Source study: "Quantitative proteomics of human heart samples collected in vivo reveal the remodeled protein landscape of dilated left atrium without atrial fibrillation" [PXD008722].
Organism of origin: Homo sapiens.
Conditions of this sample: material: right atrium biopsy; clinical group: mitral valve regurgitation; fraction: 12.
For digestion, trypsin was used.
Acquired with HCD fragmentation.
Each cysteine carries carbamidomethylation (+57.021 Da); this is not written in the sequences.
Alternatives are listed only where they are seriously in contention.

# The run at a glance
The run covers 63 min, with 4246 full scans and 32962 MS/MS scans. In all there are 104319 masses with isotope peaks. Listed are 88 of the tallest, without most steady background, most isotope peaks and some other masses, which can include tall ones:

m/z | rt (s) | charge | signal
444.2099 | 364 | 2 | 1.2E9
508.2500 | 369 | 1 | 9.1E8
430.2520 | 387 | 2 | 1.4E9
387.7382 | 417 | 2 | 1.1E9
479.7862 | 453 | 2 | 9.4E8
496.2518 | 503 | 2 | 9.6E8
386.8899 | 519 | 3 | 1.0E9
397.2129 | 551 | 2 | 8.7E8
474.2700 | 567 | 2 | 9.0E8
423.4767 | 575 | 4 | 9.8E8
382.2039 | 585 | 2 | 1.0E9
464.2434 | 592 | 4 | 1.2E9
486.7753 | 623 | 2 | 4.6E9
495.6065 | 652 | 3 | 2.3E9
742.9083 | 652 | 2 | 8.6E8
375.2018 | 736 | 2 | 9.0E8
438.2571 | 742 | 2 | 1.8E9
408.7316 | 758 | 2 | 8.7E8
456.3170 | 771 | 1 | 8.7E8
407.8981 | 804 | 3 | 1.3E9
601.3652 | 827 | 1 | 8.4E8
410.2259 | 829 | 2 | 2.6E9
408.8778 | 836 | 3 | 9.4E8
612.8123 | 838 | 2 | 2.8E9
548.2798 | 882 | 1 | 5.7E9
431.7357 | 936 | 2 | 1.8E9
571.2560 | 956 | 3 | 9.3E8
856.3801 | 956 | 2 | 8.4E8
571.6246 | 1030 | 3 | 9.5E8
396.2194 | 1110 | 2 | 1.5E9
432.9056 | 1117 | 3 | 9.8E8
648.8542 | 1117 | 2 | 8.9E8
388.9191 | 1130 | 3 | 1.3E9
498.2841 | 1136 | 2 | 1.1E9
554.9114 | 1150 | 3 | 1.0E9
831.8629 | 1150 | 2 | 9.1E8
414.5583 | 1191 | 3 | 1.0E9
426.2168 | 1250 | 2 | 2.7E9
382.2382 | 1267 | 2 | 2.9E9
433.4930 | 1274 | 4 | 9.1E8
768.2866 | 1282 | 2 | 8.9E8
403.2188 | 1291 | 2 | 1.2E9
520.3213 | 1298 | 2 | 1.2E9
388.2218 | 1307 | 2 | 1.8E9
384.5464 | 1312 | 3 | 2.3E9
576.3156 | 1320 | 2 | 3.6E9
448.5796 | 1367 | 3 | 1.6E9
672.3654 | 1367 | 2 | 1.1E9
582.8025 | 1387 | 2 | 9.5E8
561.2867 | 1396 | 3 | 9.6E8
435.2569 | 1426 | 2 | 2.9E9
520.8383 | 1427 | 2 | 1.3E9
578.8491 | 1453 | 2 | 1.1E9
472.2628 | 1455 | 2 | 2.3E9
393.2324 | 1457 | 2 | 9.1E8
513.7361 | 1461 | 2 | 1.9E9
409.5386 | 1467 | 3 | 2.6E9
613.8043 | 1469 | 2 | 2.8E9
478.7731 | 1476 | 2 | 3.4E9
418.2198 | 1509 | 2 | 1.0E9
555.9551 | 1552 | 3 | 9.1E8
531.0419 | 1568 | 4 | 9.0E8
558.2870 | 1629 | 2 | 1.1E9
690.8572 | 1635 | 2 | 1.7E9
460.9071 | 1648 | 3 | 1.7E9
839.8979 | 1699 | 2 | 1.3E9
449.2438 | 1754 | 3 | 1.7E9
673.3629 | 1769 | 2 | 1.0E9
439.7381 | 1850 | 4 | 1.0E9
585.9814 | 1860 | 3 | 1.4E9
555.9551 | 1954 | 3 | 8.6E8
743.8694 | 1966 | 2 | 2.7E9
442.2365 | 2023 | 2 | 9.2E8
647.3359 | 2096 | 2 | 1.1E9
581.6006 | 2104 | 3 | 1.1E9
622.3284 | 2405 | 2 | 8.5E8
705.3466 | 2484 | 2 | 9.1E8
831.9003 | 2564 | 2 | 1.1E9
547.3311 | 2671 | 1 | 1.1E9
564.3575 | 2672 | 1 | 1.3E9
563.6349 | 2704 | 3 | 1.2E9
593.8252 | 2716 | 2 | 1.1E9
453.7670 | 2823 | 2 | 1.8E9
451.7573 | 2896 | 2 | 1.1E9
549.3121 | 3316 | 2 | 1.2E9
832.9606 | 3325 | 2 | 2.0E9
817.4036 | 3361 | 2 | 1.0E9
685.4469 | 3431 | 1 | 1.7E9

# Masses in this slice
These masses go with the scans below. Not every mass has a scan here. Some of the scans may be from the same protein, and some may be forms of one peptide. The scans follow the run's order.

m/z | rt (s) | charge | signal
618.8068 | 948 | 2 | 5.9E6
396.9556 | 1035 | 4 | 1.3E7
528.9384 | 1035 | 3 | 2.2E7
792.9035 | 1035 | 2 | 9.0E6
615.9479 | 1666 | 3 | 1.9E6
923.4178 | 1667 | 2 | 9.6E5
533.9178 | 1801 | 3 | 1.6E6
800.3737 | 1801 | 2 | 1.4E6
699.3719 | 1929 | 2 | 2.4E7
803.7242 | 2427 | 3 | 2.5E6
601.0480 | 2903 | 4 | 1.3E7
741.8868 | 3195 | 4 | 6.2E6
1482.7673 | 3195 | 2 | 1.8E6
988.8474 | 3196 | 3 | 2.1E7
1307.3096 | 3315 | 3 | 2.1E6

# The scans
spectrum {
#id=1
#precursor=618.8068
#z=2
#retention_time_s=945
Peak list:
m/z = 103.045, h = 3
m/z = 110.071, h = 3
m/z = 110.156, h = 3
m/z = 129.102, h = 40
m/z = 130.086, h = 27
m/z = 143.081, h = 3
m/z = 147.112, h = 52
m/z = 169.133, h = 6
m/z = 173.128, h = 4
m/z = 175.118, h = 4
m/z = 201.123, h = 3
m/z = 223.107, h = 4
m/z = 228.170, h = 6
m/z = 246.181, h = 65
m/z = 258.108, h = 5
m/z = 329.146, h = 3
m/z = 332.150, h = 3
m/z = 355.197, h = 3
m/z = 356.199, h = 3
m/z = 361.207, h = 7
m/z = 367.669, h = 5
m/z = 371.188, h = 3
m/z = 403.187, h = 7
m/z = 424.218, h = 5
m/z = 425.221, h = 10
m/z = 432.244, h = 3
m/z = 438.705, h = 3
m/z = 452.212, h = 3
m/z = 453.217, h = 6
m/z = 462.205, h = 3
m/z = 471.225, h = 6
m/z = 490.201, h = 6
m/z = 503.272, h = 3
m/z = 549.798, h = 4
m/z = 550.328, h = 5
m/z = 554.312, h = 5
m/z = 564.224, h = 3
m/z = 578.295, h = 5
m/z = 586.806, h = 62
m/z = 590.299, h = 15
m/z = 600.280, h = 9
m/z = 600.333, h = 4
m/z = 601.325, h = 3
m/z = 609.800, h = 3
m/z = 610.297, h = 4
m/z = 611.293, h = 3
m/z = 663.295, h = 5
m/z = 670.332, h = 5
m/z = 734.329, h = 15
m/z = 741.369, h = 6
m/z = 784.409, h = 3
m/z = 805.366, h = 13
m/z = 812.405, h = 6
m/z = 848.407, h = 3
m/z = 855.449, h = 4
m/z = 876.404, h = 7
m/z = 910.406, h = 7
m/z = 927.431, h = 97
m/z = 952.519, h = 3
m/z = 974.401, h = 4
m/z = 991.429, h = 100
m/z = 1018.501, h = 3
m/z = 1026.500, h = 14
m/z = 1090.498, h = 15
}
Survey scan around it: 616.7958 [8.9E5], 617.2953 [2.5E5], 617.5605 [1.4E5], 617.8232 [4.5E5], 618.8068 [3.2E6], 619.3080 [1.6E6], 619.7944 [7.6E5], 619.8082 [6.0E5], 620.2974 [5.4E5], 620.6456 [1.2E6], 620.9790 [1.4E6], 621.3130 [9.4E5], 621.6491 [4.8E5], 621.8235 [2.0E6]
Putative IDs:
* RMM[+15.9949]EVAAADVK 60%
* RM[+15.9949]MEVAAADVK 40%
Source protein: Cytosolic non-specific dipeptidase (CNDP2, Q96KP4)
Peak labels, taking the likeliest candidate:
y1-H2O	129.102
y1-NH3	130.086
AA internal	143.081
y1	147.112
y2-H2O	228.170
y2	246.181
AAD internal	258.108
AAAD internal	329.146
b5(2+)	332.150
y3	361.207
b6(2+)	367.669
b3-CH4SO	371.188
b7(2+)	403.187
y4	432.244
b8(2+)	438.705
b4	564.224
prec-CH4SO(2+)	586.806
prec-H2O(2+)	609.800
prec-NH3(2+)	610.297
b5	663.295
b6-CH4SO	670.332
b6	734.329
b7-CH4SO	741.369
b7	805.366
b8-CH4SO	812.405
a8	848.407
b8	876.404
b9-CH4SO	927.431
b9-NH3	974.401
b9	991.429
b10-CH4SO	1026.500
b10	1090.498

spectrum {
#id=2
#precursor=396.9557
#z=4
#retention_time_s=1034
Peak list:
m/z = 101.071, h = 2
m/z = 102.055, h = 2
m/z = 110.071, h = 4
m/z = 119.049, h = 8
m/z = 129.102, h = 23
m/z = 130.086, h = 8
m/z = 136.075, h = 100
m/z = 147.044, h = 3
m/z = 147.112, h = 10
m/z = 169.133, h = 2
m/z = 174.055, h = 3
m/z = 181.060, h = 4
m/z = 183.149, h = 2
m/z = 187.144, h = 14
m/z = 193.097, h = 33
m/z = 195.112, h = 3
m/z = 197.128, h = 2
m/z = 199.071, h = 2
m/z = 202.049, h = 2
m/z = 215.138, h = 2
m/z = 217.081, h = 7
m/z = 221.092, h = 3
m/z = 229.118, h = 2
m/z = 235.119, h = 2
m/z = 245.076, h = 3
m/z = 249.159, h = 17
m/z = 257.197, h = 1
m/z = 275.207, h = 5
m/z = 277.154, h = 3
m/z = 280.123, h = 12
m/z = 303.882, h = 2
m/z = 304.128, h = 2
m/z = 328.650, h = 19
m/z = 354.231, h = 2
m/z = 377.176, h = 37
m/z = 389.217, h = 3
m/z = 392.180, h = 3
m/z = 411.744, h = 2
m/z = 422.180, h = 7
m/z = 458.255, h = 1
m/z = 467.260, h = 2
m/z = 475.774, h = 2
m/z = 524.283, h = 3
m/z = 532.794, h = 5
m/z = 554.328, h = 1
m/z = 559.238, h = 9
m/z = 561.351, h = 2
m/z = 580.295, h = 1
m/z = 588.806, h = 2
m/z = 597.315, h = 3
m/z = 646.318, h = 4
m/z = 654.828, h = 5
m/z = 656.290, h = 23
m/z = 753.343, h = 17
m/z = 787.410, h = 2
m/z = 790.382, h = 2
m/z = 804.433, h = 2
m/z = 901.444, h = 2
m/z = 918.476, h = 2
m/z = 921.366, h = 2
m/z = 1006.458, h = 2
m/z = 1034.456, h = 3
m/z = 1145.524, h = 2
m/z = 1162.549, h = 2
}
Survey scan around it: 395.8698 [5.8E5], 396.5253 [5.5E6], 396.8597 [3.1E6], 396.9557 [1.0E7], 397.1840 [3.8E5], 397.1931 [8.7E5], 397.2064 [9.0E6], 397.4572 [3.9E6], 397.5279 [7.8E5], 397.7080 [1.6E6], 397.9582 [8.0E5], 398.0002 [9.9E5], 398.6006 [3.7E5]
Putative IDs:
* YIDENQDRYIKK 99%
Source protein: Cytosolic non-specific dipeptidase (CNDP2, Q96KP4)
Peak labels:
imm(Q)	101.071
imm(E)	102.055
y1-H2O	129.102
y1-NH3	130.086
imm(Y)	136.075
y1	147.112
a2	249.159
y2-H2O	257.197
y2	275.207
b2	277.154
y5(2+)	354.231
b3	392.180
y6(2+)	411.744
y7-NH3(2+)	467.260
y7(2+)	475.774
y8-NH3(2+)	524.283
y8(2+)	532.794
RYIK internal	561.351
y9-NH3(2+)	588.806
y9(2+)	597.315
y10-NH3(2+)	646.318
y10(2+)	654.828
a8	1006.458
b8	1034.456
Another precursor seems to contribute: GYTLPPHCSR, charge 3, m/z 396.53; its peaks: b2 221.092, y3 422.180, y4 559.238, y5 656.290, y6 753.343

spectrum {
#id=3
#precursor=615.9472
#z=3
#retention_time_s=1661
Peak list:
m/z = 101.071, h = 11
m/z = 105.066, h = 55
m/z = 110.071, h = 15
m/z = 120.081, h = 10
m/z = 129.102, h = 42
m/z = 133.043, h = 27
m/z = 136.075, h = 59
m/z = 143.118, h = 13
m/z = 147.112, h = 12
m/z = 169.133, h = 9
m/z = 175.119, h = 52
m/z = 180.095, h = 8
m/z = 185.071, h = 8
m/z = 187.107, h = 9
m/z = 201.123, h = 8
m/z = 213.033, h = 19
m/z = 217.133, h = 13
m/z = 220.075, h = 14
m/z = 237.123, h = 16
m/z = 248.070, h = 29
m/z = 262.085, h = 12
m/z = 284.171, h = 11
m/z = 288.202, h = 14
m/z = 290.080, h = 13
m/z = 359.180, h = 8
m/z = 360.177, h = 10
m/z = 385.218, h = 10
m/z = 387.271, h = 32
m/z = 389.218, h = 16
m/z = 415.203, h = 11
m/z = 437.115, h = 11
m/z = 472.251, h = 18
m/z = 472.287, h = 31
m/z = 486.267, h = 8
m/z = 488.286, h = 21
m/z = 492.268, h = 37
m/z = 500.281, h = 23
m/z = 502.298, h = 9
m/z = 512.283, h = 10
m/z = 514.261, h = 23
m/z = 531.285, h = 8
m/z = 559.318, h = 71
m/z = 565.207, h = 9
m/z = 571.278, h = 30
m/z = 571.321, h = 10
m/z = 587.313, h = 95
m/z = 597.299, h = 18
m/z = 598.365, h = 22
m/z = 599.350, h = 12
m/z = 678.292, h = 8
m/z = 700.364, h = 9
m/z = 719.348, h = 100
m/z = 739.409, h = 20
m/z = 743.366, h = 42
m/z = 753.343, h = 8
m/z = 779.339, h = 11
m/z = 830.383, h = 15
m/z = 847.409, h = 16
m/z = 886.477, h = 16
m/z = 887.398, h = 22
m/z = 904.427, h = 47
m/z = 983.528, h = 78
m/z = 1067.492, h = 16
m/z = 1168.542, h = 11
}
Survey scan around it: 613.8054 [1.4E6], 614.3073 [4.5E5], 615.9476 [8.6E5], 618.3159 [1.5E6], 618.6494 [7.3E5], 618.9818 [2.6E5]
Putative IDs:
* CEM[+15.9949]KITYGQCGDVLR 99%
Source protein: Myosin light chain 3 (MYL3, P08590)
Peak labels:
imm(Q)	101.071
a1	133.043
imm(Y)	136.075
y1	175.119
a2	262.085
y2	288.202
b2	290.080
y6(2+)	360.177
y3	387.271
M[+15.9949]KI internal	389.218
y7-H2O(2+)	415.203
b3	437.115
y4	502.298
y5	559.318
b4	565.207
b5	678.292
y6	719.348
b6	779.339
y7-NH3	830.383
y7	847.409
y8-NH3	887.398
y8	904.427
y9	1067.492
y10	1168.542

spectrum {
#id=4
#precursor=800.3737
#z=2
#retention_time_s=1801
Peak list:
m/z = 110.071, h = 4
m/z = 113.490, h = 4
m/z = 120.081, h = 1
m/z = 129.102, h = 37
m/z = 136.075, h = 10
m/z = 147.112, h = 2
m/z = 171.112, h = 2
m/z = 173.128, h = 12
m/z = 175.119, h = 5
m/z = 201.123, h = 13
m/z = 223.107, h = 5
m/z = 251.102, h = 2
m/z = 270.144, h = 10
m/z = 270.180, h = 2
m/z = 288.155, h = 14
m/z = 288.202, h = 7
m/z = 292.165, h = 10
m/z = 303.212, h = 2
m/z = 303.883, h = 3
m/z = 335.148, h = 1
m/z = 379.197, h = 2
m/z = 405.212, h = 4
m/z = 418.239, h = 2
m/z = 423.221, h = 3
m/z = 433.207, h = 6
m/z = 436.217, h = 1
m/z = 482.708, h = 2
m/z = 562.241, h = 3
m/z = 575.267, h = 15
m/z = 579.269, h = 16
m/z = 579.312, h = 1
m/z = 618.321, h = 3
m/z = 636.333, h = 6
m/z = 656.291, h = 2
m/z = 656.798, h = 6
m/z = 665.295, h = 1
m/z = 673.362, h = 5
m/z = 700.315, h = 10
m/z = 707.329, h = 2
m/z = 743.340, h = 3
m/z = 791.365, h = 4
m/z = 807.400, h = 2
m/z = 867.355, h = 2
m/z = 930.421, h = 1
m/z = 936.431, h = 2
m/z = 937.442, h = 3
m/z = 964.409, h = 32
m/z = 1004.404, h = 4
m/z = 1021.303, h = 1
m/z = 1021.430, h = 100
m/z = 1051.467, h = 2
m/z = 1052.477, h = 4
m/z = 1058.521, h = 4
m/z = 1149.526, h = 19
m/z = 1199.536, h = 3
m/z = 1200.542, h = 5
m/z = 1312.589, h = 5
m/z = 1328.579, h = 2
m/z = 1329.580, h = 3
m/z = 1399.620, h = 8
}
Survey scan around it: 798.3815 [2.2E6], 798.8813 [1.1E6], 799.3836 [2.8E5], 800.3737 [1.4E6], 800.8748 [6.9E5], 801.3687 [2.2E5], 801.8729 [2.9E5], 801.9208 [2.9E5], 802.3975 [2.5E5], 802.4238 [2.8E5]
Putative IDs:
* SLSYKGPCQPFCR 99%
Source protein: Reversion-inducing cysteine-rich protein with Kazal motifs (RECK, O95980)
Peak labels:
imm(F)	120.081
imm(Y)	136.075
a2	173.128
y1	175.119
b2	201.123
SY-CO internal	223.107
SY internal	251.102
b3-H2O	270.144
b3	288.155
YK internal	292.165
y2	335.148
SYK internal	379.197
b4-H2O	433.207
SYKG internal	436.217
y7(2+)	482.708
y4-NH3	562.241
y9(2+)	575.267
y4	579.269
b5	579.312
b6-H2O	618.321
b6	636.333
y10(2+)	656.798
y11(2+)	700.315
y5	707.329
prec-H2O(2+)	791.365
y6	867.355
y7	964.409
y8-NH3	1004.404
y8	1021.430
y9	1149.526
y10	1312.589
y11	1399.620

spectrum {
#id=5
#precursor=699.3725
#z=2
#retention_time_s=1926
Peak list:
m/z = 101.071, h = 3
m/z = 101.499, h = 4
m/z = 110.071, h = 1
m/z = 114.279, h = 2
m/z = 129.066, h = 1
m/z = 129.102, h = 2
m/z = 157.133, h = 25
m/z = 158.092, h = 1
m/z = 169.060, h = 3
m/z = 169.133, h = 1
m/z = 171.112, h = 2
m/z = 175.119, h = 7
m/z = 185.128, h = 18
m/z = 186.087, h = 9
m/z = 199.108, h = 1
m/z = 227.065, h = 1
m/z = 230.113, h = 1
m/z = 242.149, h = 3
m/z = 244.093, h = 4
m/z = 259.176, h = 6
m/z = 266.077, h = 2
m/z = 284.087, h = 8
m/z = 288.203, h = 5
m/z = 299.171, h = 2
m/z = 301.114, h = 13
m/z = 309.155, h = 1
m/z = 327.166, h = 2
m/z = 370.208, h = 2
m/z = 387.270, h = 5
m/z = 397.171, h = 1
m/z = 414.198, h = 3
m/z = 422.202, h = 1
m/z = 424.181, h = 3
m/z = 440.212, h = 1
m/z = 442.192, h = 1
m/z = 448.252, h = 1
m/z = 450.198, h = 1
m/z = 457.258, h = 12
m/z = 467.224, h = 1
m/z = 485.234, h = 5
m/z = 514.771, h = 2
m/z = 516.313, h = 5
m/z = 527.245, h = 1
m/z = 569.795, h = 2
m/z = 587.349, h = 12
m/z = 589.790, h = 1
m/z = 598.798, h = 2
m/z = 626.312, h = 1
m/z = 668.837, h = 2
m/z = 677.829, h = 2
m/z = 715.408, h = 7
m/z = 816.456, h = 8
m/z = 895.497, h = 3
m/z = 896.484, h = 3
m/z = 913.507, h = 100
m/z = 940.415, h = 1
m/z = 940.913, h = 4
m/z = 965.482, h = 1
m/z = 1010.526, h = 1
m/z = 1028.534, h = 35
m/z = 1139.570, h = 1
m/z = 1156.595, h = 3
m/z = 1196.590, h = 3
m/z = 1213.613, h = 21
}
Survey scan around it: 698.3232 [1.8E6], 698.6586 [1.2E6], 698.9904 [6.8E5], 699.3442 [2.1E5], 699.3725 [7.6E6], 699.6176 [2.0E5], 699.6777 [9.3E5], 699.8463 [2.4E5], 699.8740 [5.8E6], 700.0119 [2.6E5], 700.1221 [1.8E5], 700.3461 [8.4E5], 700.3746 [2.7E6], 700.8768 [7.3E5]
Putative IDs:
* ALGQN[+0.9840]PTQAEVLR 99%
Source protein: Myosin light chain 3 (MYL3, P08590)
Peak labels:
imm(Q)	101.071
a2	157.133
y1-NH3	158.092
LG internal	171.112
y1	175.119
b2	185.128
GQ internal	186.087
PT internal	199.108
TQ internal	230.113
b3	242.149
QN[+0.9840] internal	244.093
y2	288.203
LGQ internal	299.171
GQN[+0.9840] internal	301.114
PTQ-H2O internal	309.155
PTQ internal	327.166
b4	370.208
y3	387.270
LGQN[+0.9840] internal	414.198
QN[+0.9840]PT internal	442.192
y8-H2O(2+)	448.252
y8(2+)	457.258
b5-H2O	467.224
b5	485.234
y9(2+)	514.771
y4	516.313
PTQAE internal	527.245
y10-H2O(2+)	569.795
y5	587.349
y11-NH3(2+)	598.798
PTQAEV internal	626.312
y6	715.408
y7	816.456
y8-H2O	895.497
y8-NH3	896.484
y8	913.507
y9-H2O	1010.526
y9	1028.534
y10-NH3	1139.570
y10	1156.595
y11-NH3	1196.590
y11	1213.613

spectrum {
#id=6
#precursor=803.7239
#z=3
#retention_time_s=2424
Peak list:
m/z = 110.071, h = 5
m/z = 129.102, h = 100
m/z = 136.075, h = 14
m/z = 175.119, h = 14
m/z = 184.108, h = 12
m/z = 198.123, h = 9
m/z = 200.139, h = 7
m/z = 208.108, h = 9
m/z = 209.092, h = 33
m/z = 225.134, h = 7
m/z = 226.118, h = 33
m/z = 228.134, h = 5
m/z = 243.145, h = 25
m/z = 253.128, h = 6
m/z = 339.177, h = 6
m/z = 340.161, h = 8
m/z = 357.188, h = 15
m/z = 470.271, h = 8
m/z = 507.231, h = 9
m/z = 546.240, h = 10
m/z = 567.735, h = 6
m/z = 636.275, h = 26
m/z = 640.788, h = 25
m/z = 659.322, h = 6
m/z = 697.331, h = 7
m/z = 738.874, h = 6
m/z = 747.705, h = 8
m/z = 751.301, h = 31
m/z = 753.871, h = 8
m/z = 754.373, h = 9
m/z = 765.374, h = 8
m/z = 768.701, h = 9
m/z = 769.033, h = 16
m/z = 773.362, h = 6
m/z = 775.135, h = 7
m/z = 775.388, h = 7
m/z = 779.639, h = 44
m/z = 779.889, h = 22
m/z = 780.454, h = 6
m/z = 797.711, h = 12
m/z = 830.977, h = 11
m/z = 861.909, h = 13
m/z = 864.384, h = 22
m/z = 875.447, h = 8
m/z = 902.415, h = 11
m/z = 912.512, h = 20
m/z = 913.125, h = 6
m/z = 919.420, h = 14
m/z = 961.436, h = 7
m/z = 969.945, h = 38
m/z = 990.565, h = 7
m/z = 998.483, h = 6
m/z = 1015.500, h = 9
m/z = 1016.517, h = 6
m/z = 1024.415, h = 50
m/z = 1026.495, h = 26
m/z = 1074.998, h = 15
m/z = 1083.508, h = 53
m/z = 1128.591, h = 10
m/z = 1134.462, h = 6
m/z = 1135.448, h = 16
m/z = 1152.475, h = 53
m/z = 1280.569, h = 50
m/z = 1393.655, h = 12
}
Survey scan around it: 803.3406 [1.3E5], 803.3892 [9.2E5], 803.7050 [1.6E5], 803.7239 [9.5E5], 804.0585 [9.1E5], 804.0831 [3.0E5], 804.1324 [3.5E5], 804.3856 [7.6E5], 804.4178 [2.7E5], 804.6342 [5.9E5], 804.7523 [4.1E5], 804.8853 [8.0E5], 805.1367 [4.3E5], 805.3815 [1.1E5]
Putative IDs:
* NKNLTDTDLIKQCIDECTAR with an M+1 precursor 99%
Source protein: LYR motif-containing protein 1 (LYRM1, O43325)
Peak labels:
y1	175.119
NL-CO internal	200.139
b2-H2O	225.134
b2-NH3	226.118
NL internal	228.134
b2	243.145
b3-H2O	339.177
b3-NH3	340.161
b3	357.188
b4	470.271
y4	507.231
y9-H2O(2+)	567.735
y5	636.275
y10(2+)	640.788
y11(2+)	697.331
y6	751.301
y12(2+)	753.871
y12(2+) M+1	754.373
y19(3+)	765.374
prec-NH3(3+)	797.711
y14(2+)	861.909
y7	864.384
b8	902.415
y15(2+)	919.420
y16-NH3(2+)	961.436
y16(2+)	969.945
b9-NH3	998.483
b9	1015.500
y8	1024.415
y17(2+)	1026.495
y18-NH3(2+)	1074.998
y18(2+)	1083.508
b10	1128.591
y9-H2O	1134.462
y9-NH3	1135.448
y9	1152.475
y10	1280.569
y11	1393.655

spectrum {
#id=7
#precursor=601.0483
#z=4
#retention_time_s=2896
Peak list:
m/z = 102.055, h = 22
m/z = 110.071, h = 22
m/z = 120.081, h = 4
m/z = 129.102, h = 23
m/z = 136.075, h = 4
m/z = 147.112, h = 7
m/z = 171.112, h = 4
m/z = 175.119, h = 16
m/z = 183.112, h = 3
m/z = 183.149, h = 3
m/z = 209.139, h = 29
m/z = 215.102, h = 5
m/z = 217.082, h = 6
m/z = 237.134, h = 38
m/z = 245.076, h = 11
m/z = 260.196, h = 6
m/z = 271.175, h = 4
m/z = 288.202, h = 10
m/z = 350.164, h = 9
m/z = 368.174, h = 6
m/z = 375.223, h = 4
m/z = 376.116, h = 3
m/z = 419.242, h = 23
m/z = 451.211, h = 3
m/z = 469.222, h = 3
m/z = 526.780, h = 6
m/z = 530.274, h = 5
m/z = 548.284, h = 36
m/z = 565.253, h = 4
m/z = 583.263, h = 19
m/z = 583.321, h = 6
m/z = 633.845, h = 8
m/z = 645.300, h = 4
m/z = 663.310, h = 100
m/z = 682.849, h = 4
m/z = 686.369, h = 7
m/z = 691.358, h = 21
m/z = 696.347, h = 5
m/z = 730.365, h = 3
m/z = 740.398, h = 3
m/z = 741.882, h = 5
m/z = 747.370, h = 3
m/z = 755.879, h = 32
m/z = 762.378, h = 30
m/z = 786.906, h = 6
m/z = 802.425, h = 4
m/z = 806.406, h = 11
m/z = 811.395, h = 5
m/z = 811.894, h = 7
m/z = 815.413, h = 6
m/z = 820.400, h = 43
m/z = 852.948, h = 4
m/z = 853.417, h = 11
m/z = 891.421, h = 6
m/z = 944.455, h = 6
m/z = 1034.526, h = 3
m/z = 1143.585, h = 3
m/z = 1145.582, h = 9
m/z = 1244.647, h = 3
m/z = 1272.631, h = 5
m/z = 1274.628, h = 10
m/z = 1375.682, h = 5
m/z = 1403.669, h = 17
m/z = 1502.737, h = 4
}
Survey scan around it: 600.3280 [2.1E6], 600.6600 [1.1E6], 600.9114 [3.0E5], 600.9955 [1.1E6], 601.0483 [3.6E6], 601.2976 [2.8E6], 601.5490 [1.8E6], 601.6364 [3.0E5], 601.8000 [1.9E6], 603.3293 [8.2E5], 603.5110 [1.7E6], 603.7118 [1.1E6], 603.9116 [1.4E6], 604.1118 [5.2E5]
Putative IDs: none found

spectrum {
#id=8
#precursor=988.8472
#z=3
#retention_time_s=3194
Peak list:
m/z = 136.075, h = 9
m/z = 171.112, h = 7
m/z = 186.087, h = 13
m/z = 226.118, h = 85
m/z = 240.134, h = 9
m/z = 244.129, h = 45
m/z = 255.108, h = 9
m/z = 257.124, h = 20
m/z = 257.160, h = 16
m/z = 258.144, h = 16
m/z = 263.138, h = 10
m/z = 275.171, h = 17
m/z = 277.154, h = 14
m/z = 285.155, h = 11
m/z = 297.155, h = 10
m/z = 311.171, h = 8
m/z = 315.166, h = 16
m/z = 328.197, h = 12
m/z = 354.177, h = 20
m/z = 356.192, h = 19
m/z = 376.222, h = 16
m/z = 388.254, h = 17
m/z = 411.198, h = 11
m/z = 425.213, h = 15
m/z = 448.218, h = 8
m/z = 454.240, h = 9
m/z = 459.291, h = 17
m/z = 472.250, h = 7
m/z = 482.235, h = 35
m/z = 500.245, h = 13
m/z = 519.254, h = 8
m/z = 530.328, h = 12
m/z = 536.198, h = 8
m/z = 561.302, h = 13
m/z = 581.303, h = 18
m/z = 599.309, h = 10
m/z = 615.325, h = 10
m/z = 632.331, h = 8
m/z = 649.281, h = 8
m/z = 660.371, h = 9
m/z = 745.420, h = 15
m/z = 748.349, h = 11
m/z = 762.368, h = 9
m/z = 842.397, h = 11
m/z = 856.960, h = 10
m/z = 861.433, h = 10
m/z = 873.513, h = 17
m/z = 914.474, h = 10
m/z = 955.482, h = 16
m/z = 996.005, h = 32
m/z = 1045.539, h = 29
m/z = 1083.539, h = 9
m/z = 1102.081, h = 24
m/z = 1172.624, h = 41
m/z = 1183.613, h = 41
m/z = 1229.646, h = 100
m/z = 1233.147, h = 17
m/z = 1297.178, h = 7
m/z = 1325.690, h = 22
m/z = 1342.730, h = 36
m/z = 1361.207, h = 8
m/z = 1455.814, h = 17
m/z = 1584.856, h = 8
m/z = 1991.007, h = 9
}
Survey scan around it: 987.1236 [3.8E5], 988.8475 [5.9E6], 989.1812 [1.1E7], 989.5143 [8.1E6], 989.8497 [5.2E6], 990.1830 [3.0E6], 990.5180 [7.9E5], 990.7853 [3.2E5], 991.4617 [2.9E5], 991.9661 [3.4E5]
Putative IDs:
* GSVAGGAVYLVYDQELLGPSDKSQAALQK 99%
Source protein: MICOS complex subunit MIC13 (MICOS13, Q5XKP0)
Peak labels:
imm(Y)	136.075
VA internal	171.112
AGG internal	186.087
b3-H2O	226.118
b3	244.129
AGGA internal	257.124
y2-H2O	257.160
y2-NH3	258.144
VY internal	263.138
y2	275.171
YL internal	277.154
VAGG internal	285.155
b4-H2O	297.155
b4	315.166
b5-H2O	354.177
VYL internal	376.222
y3	388.254
b6-H2O	411.198
y4	459.291
a7	472.250
b7-H2O	482.235
b7	500.245
y5	530.328
YDQE internal	536.198
b8-H2O	581.303
b8	599.309
y12(2+)	615.325
y7	745.420
y16(2+)	856.960
y8	873.513
y17(2+)	914.474
y18(2+)	996.005
y19(2+)	1045.539
y20(2+)	1102.081
y11	1172.624
y21(2+)	1183.613
y12	1229.646
y22(2+)	1233.147
y24(2+)	1297.178
y25(2+)	1325.690
y13	1342.730
y26(2+)	1361.207
y14	1455.814
y15	1584.856
y18	1991.007

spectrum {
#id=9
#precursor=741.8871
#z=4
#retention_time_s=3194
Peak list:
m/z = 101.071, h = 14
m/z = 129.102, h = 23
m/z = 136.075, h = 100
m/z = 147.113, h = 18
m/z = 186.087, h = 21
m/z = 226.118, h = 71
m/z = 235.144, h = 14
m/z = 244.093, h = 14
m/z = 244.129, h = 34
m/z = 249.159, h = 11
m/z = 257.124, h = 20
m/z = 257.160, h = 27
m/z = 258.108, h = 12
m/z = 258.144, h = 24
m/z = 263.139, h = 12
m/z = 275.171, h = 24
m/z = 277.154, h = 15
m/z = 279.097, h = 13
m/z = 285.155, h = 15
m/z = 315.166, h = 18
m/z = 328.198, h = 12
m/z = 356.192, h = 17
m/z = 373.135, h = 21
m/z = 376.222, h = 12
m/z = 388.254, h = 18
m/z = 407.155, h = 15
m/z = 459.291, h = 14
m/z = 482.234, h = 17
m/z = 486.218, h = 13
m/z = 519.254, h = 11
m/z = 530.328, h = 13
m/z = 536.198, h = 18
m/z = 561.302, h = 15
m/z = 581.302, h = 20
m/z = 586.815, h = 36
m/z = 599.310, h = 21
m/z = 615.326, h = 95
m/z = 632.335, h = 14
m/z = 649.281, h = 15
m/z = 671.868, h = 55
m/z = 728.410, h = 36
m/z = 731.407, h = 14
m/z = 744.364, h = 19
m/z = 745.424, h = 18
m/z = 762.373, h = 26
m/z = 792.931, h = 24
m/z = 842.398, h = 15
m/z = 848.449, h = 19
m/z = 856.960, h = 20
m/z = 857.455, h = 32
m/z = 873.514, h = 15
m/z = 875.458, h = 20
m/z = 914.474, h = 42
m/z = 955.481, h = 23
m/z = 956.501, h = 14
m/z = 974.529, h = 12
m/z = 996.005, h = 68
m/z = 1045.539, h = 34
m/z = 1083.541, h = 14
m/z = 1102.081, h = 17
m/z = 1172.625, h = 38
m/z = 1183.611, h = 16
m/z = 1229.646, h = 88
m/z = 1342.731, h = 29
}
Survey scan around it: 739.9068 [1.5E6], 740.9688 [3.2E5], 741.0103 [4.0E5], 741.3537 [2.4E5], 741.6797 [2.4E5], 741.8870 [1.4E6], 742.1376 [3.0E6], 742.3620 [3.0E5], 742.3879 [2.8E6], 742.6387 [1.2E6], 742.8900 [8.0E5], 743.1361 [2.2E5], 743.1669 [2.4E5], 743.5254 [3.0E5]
Same neutral mass as scan 8, at another charge and at about the same time. Recurring here: scan 8's y12(2+), y13, y16(2+), y17(2+), y18(2+), y19(2+), y20(2+) and y21(2+).
Putative IDs:
* GSVAGGAVYLVYDQELLGPSDKSQAALQK 99%
Source protein: MICOS complex subunit MIC13 (MICOS13, Q5XKP0)
Peak labels:
imm(Q)	101.071
y1-H2O	129.102
imm(Y)	136.075
y1	147.113
AGG internal	186.087
b3-H2O	226.118
VY-CO internal	235.144
DQ internal	244.093
b3	244.129
YL-CO internal	249.159
AGGA internal	257.124
y2-H2O	257.160
QE internal	258.108
y2-NH3	258.144
VY internal	263.139
y2	275.171
YL internal	277.154
YD internal	279.097
VAGG internal	285.155
b4	315.166
DQE internal	373.135
VYL internal	376.222
y3	388.254
YDQ internal	407.155
y4	459.291
b7-H2O	482.234
DQEL internal	486.218
y5	530.328
YDQE internal	536.198
b8-H2O	581.302
y11(2+)	586.815
b8	599.310
y12(2+)	615.326
y13(2+)	671.868
y14(2+)	728.410
b9-H2O	744.364
y7	745.424
b9	762.373
y15(2+)	792.931
y16-NH3(2+)	848.449
y16(2+)	856.960
b10-H2O	857.455
y8	873.514
b10	875.458
y17(2+)	914.474
b11	974.529
y18(2+)	996.005
y19(2+)	1045.539
y20(2+)	1102.081
y11	1172.625
y21(2+)	1183.611
y12	1229.646
y13	1342.731

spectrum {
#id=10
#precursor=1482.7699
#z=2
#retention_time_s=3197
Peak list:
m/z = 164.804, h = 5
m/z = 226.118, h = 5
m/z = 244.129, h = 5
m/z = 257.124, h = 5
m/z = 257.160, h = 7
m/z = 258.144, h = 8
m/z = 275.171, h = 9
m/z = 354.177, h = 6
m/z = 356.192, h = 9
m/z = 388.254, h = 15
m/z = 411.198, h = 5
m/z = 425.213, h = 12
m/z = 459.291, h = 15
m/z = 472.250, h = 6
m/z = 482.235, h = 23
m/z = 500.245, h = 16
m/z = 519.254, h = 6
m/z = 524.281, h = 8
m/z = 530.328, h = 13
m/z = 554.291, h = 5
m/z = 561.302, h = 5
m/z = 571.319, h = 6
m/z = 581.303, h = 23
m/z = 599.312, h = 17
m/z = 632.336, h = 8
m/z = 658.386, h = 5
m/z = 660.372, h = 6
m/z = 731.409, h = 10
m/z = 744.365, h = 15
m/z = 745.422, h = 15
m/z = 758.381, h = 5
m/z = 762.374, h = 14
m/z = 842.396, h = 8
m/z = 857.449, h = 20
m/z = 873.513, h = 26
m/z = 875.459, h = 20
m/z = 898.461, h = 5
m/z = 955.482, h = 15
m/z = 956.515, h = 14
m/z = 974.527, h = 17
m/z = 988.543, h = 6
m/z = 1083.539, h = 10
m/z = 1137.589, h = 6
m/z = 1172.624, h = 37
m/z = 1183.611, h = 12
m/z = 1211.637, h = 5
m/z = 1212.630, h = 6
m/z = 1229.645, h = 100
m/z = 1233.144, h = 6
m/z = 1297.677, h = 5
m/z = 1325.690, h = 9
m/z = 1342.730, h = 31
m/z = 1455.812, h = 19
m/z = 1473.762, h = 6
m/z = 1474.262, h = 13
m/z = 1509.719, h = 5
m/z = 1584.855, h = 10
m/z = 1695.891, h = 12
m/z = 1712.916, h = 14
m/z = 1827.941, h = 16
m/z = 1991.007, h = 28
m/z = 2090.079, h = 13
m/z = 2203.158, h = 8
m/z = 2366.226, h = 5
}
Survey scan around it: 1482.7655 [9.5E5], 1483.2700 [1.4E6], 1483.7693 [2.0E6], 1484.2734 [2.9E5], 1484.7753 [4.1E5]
The same neutral mass as scan 8, at another charge and at about the same time. Recurring here: scan 8's y12, y13, y14, y15, y18, y21(2+), y22(2+) and y25(2+).
Putative IDs:
* GSVAGGAVYLVYDQELLGPSDKSQAALQK 99%
Source protein: MICOS complex subunit MIC13 (MICOS13, Q5XKP0)
Peak labels:
b3-H2O	226.118
b3	244.129
AGGA internal	257.124
y2-H2O	257.160
y2-NH3	258.144
y2	275.171
b5-H2O	354.177
y3	388.254
b6-H2O	411.198
y4	459.291
a7	472.250
b7-H2O	482.235
b7	500.245
y5	530.328
a8	571.319
b8-H2O	581.303
b8	599.312
y6	658.386
b9-H2O	744.365
y7	745.422
b9	762.374
b10-H2O	857.449
y8	873.513
b10	875.459
b11-H2O	956.515
b11	974.527
y9	988.543
b12	1137.589
y11	1172.624
y21(2+)	1183.611
y12-H2O	1211.637
y12-NH3	1212.630
y12	1229.645
y22(2+)	1233.144
y25(2+)	1325.690
y13	1342.730
y14	1455.812
prec-H2O(2+)	1473.762
prec-NH3(2+)	1474.262
b15	1509.719
y15	1584.855
y16-NH3	1695.891
y16	1712.916
y17	1827.941
y18	1991.007
y19	2090.079
y20	2203.158
y21	2366.226

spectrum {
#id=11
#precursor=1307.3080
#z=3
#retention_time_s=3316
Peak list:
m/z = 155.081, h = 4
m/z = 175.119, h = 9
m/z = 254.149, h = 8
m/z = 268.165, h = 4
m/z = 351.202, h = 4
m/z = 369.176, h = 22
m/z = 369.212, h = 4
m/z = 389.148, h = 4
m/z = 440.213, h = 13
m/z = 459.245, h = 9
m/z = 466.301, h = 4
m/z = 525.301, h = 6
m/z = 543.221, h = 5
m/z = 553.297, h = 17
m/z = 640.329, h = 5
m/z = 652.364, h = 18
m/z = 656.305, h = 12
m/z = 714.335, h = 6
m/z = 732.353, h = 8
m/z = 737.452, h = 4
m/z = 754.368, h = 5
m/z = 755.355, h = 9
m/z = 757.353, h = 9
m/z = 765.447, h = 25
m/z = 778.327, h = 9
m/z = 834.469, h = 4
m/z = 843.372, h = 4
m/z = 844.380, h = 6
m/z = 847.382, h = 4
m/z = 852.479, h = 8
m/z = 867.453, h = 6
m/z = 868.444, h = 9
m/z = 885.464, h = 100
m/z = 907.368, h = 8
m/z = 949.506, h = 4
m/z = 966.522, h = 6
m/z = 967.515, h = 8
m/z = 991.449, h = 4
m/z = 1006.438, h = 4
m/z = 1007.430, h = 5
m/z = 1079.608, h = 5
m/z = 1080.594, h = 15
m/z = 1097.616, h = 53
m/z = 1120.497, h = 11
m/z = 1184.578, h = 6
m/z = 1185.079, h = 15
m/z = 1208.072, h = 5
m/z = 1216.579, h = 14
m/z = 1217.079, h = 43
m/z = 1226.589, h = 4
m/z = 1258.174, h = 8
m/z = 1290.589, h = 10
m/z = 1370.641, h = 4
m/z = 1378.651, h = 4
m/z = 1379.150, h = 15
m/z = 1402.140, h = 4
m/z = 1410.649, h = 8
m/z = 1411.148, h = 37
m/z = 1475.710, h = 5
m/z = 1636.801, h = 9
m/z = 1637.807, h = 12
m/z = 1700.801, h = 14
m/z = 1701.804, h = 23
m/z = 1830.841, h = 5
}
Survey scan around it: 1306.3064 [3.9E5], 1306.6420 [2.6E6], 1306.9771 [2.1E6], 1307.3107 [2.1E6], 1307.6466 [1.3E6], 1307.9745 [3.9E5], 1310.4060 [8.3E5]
Putative IDs:
* ICDPGLTSFEPEALGNLVEGMDFHKFYFENLLSK with an M+2 precursor 55%
Source protein: Calcium/calmodulin-dependent protein kinase type II subunit gamma (CAMK2G, Q13555), if the peptide is right
Peak labels:
b3	389.148
b5	543.221
b6	656.305
b7	757.353
b8	844.380
b9	991.449
b10	1120.497
b25-H2O(2+)	1370.641

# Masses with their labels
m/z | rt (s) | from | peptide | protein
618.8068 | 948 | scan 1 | RMM[+15.9949]EVAAADVK (site uncertain) | CNDP2
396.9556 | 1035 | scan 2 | YIDENQDRYIKK | CNDP2
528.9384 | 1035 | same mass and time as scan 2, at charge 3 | YIDENQDRYIKK | CNDP2
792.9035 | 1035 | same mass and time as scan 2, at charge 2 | YIDENQDRYIKK | CNDP2
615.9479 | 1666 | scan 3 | CEM[+15.9949]KITYGQCGDVLR | MYL3
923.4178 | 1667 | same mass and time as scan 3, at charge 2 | CEM[+15.9949]KITYGQCGDVLR | MYL3
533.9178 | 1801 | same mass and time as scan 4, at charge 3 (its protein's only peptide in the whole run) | SLSYKGPCQPFCR | RECK (rests on one peptide)
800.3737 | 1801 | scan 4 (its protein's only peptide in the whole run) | SLSYKGPCQPFCR | RECK (rests on one peptide)
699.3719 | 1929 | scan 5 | ALGQN[+0.9840]PTQAEVLR | MYL3
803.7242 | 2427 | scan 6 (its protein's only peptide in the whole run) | NKNLTDTDLIKQCIDECTAR with an M+1 precursor | LYRM1 (rests on one peptide)
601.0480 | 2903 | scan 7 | no label | -
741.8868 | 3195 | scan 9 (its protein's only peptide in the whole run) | GSVAGGAVYLVYDQELLGPSDKSQAALQK | MICOS13 (rests on one peptide)
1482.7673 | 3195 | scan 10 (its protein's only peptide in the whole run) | GSVAGGAVYLVYDQELLGPSDKSQAALQK | MICOS13 (rests on one peptide)
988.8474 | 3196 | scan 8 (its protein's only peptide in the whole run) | GSVAGGAVYLVYDQELLGPSDKSQAALQK | MICOS13 (rests on one peptide)
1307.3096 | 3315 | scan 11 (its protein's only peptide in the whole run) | ICDPGLTSFEPEALGNLVEGMDFHKFYFENLLSK with an M+2 precursor (uncertain) | CAMK2G, if the peptide is right (rests on one peptide)

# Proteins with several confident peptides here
- Scans 1 and 2: 2 peptides of Cytosolic non-specific dipeptidase (CNDP2, Q96KP4). These scans cover residues 10-21 and 43-53 of its 475 residues.
- Scans 3 and 5: 2 peptides of Myosin light chain 3 (MYL3, P08590). These scans cover residues 67-94 of its 195 residues.